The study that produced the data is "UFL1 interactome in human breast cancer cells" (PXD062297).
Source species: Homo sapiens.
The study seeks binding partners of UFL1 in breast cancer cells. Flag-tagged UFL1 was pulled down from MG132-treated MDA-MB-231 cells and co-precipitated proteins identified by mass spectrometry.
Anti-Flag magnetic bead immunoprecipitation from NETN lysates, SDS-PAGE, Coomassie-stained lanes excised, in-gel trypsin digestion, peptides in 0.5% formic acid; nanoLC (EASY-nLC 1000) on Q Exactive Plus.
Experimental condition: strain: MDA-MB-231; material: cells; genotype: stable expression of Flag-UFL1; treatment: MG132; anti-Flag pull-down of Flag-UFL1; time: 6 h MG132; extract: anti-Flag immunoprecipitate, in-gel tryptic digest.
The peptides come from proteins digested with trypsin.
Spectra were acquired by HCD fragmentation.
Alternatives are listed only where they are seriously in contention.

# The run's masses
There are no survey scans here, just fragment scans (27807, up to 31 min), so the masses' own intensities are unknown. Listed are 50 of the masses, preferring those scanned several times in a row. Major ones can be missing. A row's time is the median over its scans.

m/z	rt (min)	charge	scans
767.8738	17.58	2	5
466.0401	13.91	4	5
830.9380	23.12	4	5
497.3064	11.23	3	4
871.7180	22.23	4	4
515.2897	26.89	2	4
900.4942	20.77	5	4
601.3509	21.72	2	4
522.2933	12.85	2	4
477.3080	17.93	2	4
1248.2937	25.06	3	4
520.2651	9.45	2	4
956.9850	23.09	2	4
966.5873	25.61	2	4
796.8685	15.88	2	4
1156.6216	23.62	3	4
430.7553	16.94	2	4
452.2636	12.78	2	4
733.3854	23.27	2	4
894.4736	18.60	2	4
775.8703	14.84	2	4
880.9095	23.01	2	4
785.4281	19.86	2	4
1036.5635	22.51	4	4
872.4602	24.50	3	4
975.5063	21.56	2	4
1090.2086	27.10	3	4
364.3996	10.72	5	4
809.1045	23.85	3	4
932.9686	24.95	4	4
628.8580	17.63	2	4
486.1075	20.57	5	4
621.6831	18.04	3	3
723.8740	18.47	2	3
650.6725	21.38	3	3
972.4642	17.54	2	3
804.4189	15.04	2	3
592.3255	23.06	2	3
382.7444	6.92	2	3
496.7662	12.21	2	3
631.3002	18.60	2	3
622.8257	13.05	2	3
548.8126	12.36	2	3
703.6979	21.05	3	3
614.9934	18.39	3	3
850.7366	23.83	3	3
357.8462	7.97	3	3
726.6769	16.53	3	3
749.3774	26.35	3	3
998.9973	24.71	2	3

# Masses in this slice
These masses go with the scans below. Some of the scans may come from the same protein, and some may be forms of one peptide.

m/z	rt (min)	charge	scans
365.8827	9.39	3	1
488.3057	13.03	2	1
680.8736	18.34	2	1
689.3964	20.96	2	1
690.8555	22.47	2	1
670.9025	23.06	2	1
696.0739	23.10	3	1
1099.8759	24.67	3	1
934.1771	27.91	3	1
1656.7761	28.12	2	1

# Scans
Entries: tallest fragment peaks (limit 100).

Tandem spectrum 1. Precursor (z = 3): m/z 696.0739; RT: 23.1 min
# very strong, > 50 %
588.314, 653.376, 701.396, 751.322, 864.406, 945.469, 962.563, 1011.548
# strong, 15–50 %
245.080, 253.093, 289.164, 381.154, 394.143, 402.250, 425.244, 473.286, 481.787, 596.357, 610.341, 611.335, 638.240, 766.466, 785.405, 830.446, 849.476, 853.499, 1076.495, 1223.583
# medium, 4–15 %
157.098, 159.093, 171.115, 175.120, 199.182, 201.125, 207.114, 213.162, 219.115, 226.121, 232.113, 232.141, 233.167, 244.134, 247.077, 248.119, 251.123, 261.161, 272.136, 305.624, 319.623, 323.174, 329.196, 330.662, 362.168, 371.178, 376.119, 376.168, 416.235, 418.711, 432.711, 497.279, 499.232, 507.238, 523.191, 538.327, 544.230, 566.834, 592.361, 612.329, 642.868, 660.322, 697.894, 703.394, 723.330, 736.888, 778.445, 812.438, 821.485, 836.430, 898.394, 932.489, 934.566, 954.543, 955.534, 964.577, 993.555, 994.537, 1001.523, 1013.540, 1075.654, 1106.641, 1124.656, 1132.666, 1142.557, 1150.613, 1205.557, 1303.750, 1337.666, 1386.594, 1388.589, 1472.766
Explained peaks:
- 159.093: immonium W
- 175.120: y1
- 329.196: y3
- 416.235: b8-H2O++
- 425.244: b8++
- 481.787: b9++
- 497.279: y11-H2O++
- 538.327: b10++
- 566.834: b11++
- 592.361: b6
- 596.357: y6
- 653.376: y7
- 766.466: y8
- 778.445: b7
- 821.485: a8
- 849.476: b8
- 853.499: y9
- 934.566: a9
- 954.543: y10
- 962.563: b9
- 993.555: y11-H2O
- 994.537: y11-NH3
- 1011.548: y11
- 1075.654: b10
- 1106.641: y12-H2O
- 1124.656: y12
- 1132.666: b11
- 1303.750: b13-NH3
Best candidate: RPPALGWALLGTSLGPGLGPR
Confidence in the match: very strong
From: Peroxisomal ATPase PEX6 (PEX6, Q13608)
Another precursor seems to contribute: DHQPC[Carbamidomethyl]IIFMDEIDAIGGR [z=3] - y2 232.141, y3 289.164, b3 381.154, y4 402.250, y5 473.286, y6 588.314, b5 638.240, y7 701.396, b6 751.322, y8 830.446, b7 864.406, y9 945.469, y11 1223.583, b11 1386.594

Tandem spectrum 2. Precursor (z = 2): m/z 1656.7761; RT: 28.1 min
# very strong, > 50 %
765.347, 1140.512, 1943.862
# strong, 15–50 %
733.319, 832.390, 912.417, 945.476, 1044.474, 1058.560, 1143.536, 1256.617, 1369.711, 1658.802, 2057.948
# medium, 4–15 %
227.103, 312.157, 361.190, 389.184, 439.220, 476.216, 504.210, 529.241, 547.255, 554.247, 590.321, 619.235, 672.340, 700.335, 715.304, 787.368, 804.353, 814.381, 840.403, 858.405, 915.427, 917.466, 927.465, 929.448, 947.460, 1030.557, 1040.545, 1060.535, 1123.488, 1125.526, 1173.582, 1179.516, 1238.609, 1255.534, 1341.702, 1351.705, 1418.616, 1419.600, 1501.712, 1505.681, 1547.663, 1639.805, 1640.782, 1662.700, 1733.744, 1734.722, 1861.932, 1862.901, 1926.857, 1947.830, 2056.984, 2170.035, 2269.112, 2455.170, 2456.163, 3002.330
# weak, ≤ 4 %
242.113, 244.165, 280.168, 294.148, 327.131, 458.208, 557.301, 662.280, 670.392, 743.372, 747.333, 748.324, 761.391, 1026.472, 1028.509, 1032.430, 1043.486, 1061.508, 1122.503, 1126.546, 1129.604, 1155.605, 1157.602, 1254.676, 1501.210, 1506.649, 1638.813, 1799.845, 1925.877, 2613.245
Explained peaks:
- 294.148: b3-H2O
- 312.157: b3
- 327.131: int(PND)
- 389.184: int(PSGF)
- 439.220: y3
- 476.216: int(PSGFS)
- 547.255: int(PSGFSA)
- 554.247: y4
- 672.340: a7
- 700.335: b7
- 747.333: y6-H2O
- 748.324: y6-NH3
- 765.347: y6
- 787.368: b8
- 840.403: b9-H2O
- 858.405: b9
- 912.417: y7
- 915.427: b10
- 1026.472: b11-H2O
- 1044.474: b11
- 1122.503: y9-H2O
- 1123.488: y9-NH3
- 1125.526: b12-H2O
- 1126.546: y19-NH3++
- 1140.512: y9
- 1143.536: b12
- 1238.609: b13-H2O
- 1255.534: y10
- 1256.617: b13
- 1351.705: b14-H2O
- 1369.711: b14
- 1418.616: y11
- 1501.210: y27++
- 1501.712: y27++ isotope
- 1547.663: y12
- 1662.700: y13
- 1733.744: y14
- 1925.877: y16-H2O
- 1926.857: y16-NH3
- 1943.862: y16
- 2170.035: y18
- 2269.112: y19
- 2455.170: y21
- 2456.163: y21 isotope
- 2613.245: y23
Best candidate: DPVPSGFSAGEVLIPLADEYDPMFPNDYEK
Confidence in the match: very strong
From: Splicing factor 45 (RBM17, Q96I25)

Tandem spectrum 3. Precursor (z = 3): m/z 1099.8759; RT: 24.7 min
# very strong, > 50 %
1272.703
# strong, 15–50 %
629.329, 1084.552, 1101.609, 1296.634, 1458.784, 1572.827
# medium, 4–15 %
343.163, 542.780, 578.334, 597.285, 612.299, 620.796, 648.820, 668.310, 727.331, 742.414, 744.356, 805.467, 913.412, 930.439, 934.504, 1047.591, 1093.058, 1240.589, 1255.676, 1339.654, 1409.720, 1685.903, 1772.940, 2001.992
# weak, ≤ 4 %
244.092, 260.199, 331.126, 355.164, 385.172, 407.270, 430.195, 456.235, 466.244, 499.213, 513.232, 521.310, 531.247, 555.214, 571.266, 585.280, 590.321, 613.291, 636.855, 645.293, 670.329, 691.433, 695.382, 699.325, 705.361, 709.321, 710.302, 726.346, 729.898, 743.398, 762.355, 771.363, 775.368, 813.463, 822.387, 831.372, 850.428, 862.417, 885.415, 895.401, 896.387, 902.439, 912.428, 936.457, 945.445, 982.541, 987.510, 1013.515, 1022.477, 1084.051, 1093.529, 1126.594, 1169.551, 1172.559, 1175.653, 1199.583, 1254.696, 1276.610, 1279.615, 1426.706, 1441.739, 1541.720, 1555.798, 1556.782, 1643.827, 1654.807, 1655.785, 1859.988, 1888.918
Explained peaks:
- 355.164: int(PEQ)
- 466.244: b4
- 542.780: y9++
- 585.280: b11++
- 597.285: b5
- 612.299: y5-NH3
- 620.796: b12++
- 629.329: y5
- 648.820: y11++
- 668.310: int(PDPC[Propionamide]AL)
- 670.329: b13++
- 705.361: y12++
- 742.414: y6
- 762.355: b15-H2O++
- 771.363: b15++
- 813.463: y7
- 850.428: b8
- 862.417: b17-H2O++
- 936.457: y16++
- 987.510: y8
- 1022.477: b10
- 1084.552: y9
- 1169.551: b11
- 1199.583: y10
- 1240.589: b12
- 1279.615: y11-NH3
- 1296.634: y11
- 1339.654: b13
- 1409.720: y12
- 1426.706: b14
- 1541.720: b15
- 1556.782: y13
- 1643.827: y14
- 1654.807: b16
- 1888.918: b18
- 2001.992: b19
Best candidate: SQIHMPGVGDFAVSDISFLPDPC[Propionamide]ALPEQQK
Confidence in the match: moderate
From: Ribosome biogenesis protein BMS1 homolog (BMS1, Q14692), if the peptide is right

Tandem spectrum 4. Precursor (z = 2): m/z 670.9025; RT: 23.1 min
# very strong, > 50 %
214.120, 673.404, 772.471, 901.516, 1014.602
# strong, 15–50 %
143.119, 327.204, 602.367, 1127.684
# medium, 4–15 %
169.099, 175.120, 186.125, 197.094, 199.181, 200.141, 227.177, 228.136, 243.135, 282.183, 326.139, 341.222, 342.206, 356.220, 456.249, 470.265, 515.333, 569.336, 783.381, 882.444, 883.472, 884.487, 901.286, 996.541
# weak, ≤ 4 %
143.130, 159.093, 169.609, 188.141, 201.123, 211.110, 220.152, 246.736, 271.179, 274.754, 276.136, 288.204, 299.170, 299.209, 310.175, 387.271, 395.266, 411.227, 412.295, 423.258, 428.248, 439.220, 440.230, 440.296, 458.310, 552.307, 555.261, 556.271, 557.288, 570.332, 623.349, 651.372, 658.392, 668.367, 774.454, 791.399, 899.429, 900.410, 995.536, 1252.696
Explained peaks:
- 175.120: y1
- 186.125: a2
- 197.094: b2-NH3
- 199.181: int(IL-CO)
- 200.141: int(NI-CO)
- 214.120: b2
- 227.177: int(IL)
- 228.136: int(NI)
- 243.135: int(LE)
- 271.179: y2-NH3
- 288.204: y2
- 299.209: a3
- 310.175: b3-NH3
- 327.204: b3
- 341.222: int(NIL)
- 342.206: int(LEV)
- 356.220: int(ILE)
- 387.271: y3
- 423.258: b4-NH3
- 458.310: y4
- 470.265: int(NILE)
- 515.333: y5
- 552.307: b5-NH3
- 569.336: b5
- 602.367: y6
- 651.372: b6-NH3
- 673.404: y7
- 772.471: y8
- 884.487: y9-NH3
- 901.516: y9
- 1014.602: y10
- 1127.684: y11
Best candidate: VNILEVASGAVLR
Confidence in the match: very strong
From: Transducin beta-like protein 3 (TBL3, Q12788)

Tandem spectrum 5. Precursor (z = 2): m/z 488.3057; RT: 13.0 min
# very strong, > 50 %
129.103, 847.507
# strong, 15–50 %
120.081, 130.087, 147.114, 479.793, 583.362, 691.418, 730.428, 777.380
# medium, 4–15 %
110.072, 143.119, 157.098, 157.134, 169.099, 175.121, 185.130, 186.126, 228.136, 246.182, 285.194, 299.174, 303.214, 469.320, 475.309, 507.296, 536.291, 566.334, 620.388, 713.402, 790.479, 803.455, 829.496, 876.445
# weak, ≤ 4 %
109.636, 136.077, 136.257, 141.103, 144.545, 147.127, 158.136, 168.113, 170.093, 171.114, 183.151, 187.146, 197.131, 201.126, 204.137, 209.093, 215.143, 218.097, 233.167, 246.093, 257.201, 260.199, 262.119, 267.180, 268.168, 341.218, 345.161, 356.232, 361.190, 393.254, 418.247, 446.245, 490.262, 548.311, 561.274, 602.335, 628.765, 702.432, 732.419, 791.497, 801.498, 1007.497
Explained peaks:
- 120.081: immonium F
- 129.103: y1-H2O
- 130.087: y1-NH3
- 143.119: int(VA-CO)
- 147.114: y1
- 157.098: int(GV)
- 157.134: int(AI-CO)
- 158.136: int(AI-CO) isotope
- 168.113: b2-H2O
- 169.099: b2-NH3
- 171.114: int(VA)
- 185.130: int(AI)
- 186.126: b2
- 228.136: int(IN)
- 246.182: y2
- 257.201: a3
- 262.119: int(NF)
- 267.180: b3-H2O
- 268.168: b3-NH3
- 285.194: b3
- 299.174: int(AIN)
- 341.218: int(GVAI)
- 356.232: b4
- 361.190: int(NFV)
- 393.254: y3
- 446.245: int(AINF)
- 469.320: b5
- 479.793: precursor-NH3++
- 490.262: y4-NH3
- 507.296: y4
- 566.334: b6-NH3
- 583.362: b6
- 620.388: y5
- 691.418: y6
- 702.432: a7
- 713.402: b7-NH3
- 730.428: b7
- 790.479: y7
- 801.498: a8
- 829.496: b8
- 847.507: y8
Best candidate: KGVAINFVK
Confidence in the match: very strong
From: Eukaryotic initiation factor 4A-III (EIF4A3, P38919)

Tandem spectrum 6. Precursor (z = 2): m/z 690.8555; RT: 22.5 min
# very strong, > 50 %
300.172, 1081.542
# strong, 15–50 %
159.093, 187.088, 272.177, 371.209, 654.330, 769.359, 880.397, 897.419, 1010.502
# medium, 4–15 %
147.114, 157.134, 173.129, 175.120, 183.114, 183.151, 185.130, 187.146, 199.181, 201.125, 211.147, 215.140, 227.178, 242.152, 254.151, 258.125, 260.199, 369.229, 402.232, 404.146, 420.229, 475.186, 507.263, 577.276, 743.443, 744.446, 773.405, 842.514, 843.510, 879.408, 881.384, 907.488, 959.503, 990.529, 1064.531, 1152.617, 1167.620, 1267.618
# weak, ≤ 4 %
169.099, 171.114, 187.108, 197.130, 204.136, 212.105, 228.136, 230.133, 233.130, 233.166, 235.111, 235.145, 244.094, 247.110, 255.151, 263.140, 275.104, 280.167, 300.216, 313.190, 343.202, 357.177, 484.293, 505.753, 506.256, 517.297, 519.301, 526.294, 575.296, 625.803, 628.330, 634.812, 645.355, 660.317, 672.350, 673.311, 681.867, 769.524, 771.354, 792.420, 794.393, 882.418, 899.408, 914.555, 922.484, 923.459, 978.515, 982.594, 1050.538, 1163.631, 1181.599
Explained peaks:
- 147.114: y1
- 157.134: int(AL-CO)
- 159.093: immonium W
- 185.130: int(AL)
- 242.152: int(LQ)
- 244.094: int(QD)
- 258.125: int(WA)
- 260.199: y2
- 272.177: a2
- 300.172: b2
- 313.190: int(ALQ)
- 357.177: int(LQD)
- 371.209: b3
- 420.229: y3
- 484.293: b4
- 505.753: y8++
- 506.256: y8++ isotope
- 507.263: y4
- 625.803: y10-NH3++
- 654.330: y5
- 769.359: y6
- 879.408: y7-H2O
- 880.397: y7-NH3
- 897.419: y7
- 1010.502: y8
- 1081.542: y9
- 1267.618: y10
Best candidate: LWALQDFSC[Carbamidomethyl]LK
Confidence in the match: very strong
From: Transducin beta-like protein 3 (TBL3, Q12788)

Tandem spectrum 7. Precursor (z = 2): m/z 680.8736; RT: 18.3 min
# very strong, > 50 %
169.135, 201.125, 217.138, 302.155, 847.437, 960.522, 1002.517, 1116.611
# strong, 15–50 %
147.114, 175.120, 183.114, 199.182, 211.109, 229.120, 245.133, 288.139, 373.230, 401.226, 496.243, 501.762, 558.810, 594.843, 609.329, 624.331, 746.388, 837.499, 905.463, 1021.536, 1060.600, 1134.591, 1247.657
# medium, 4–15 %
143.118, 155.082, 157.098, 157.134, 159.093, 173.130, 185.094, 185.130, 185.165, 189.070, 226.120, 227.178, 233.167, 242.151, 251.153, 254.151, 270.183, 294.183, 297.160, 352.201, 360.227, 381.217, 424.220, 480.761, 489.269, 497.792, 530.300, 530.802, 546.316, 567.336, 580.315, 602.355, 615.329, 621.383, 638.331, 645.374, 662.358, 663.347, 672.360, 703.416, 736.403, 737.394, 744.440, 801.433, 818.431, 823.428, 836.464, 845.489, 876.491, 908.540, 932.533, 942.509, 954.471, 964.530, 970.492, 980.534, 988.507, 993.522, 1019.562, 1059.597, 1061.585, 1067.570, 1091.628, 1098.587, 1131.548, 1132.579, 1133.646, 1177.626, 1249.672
Explained peaks:
- 147.114: y1
- 157.098: int(GV)
- 189.070: int(MG)
- 201.125: int(LD-CO)
- 217.138: a2
- 229.120: int(LD)
- 245.133: b2
- 251.153: int(HL)
- 270.183: int(GVL)
- 288.139: int(MGV)
- 294.183: y2
- 302.155: b3
- 352.201: int(LTH)
- 373.230: a4
- 381.217: y3
- 401.226: b4
- 424.220: y7++
- 480.761: y8++
- 496.243: y4
- 530.300: y9++
- 558.810: y10++
- 609.329: y5
- 615.329: y11-H2O++
- 624.331: y11++
- 672.360: precursor-NH3++
- 746.388: y6
- 847.437: y7
- 942.509: y8-H2O
- 960.522: y8
- 980.534: b9
- 1059.597: y9
- 1067.570: b10
- 1116.611: y10
- 1247.657: y11
Best candidate: IMGVLTHLDSFK
Confidence in the match: very strong
From: Ribosome biogenesis protein BMS1 homolog (BMS1, Q14692)
Another precursor seems to contribute: LLDSSTVTHLFK [z=2] - b2 227.178, y5 645.374, y7 845.489, y9 1019.562, y10 1134.591

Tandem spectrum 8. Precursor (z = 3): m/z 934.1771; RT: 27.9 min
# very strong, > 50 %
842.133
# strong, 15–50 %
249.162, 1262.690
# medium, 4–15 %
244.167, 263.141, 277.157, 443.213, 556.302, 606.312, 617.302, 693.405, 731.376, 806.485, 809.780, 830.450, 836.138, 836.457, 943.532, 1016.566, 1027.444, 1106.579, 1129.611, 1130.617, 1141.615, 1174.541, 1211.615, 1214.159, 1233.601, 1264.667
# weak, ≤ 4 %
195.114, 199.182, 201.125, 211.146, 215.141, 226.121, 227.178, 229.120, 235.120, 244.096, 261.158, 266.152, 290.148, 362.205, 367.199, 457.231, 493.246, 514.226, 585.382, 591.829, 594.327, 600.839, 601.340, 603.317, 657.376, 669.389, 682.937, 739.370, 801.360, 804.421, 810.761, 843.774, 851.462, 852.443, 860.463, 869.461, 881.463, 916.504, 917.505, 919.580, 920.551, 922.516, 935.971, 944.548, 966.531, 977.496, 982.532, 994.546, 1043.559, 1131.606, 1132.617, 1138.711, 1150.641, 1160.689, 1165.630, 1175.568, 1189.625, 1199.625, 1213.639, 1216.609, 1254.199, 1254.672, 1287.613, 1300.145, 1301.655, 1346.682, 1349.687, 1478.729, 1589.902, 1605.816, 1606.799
Explained peaks: no assignments
Best candidate: none found

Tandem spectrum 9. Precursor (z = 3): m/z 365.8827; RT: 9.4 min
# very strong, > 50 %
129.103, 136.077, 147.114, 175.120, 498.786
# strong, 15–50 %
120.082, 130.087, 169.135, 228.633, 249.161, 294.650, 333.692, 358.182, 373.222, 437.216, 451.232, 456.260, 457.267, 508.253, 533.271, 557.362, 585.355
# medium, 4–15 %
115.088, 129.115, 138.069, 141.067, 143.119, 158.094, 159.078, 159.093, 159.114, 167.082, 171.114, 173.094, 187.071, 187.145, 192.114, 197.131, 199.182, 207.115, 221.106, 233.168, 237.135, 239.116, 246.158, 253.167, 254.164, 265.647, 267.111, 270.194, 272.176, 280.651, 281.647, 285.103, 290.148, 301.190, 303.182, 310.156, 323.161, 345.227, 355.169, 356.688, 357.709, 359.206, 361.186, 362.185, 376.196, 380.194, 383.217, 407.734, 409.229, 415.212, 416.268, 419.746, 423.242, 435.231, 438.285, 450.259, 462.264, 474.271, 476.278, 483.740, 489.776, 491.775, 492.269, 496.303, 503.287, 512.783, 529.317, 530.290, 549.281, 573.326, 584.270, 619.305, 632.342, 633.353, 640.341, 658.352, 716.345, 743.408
Explained peaks:
- 129.115: immonium R
- 158.094: y1-NH3
- 169.135: a2
- 175.120: y1
- 197.131: b2
- 246.158: y2
- 345.227: y3
- 416.268: y4
- 450.259: y8++
- 489.776: y9-H2O++
- 498.786: y9++
- 743.408: y7
Best candidate: VPRPETAVAR
Confidence in the match: very strong
From: Tissue factor (F3, P13726)

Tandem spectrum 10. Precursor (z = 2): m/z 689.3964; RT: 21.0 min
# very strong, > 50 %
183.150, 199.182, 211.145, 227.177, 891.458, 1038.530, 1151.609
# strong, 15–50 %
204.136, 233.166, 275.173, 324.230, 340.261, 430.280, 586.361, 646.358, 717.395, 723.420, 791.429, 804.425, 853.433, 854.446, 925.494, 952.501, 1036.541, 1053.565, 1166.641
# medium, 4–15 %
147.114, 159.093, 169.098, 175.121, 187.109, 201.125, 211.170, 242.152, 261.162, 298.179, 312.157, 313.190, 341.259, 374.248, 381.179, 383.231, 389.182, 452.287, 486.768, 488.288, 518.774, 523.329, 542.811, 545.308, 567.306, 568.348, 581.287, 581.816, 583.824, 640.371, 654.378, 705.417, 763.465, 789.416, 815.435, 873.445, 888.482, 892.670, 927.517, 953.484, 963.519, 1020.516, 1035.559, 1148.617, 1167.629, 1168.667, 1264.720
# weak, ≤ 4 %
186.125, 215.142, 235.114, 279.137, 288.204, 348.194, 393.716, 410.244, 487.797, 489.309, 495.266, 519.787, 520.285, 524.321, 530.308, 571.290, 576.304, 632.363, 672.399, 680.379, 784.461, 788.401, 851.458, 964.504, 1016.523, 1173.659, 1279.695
Explained peaks:
- 175.121: y1
- 199.182: a2
- 227.177: b2
- 233.166: int(LF-CO)
- 261.162: int(LF)
- 288.204: y2
- 340.261: b3
- 348.194: int(LFS)
- 374.248: int(LLF)
- 393.716: y8-H2O++
- 430.280: y4
- 545.308: y5
- 567.306: y11-H2O++
- 576.304: y11++
- 646.358: y6
- 717.395: y7
- 804.425: y8
- 873.445: y9-H2O
- 891.458: y9
- 1020.516: y10-H2O
- 1038.530: y10
- 1151.609: y11
Best candidate: LLLFSSATDAAIR
Confidence in the match: very strong
From: Transducin beta-like protein 3 (TBL3, Q12788)

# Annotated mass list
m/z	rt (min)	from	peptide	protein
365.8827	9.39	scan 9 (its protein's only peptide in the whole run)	VPRPETAVAR	F3 (rests on one peptide)
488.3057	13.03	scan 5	KGVAINFVK	EIF4A3
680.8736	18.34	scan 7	IMGVLTHLDSFK	BMS1
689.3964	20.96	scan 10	LLLFSSATDAAIR	TBL3
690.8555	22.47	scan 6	LWALQDFSC[Carbamidomethyl]LK	TBL3
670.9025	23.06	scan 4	VNILEVASGAVLR	TBL3
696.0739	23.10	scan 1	RPPALGWALLGTSLGPGLGPR	PEX6
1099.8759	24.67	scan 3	SQIHMPGVGDFAVSDISFLPDPC[Propionamide]ALPEQQK (uncertain)	BMS1, if the peptide is right
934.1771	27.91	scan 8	unassigned	-
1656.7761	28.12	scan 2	DPVPSGFSAGEVLIPLADEYDPMFPNDYEK	RBM17

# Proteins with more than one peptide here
- Scans 4, 6 and 10: 3 peptides of Transducin beta-like protein 3 (TBL3, Q12788). These scans cover residues 47-59, 166-178 and 547-557 of its 808 residues.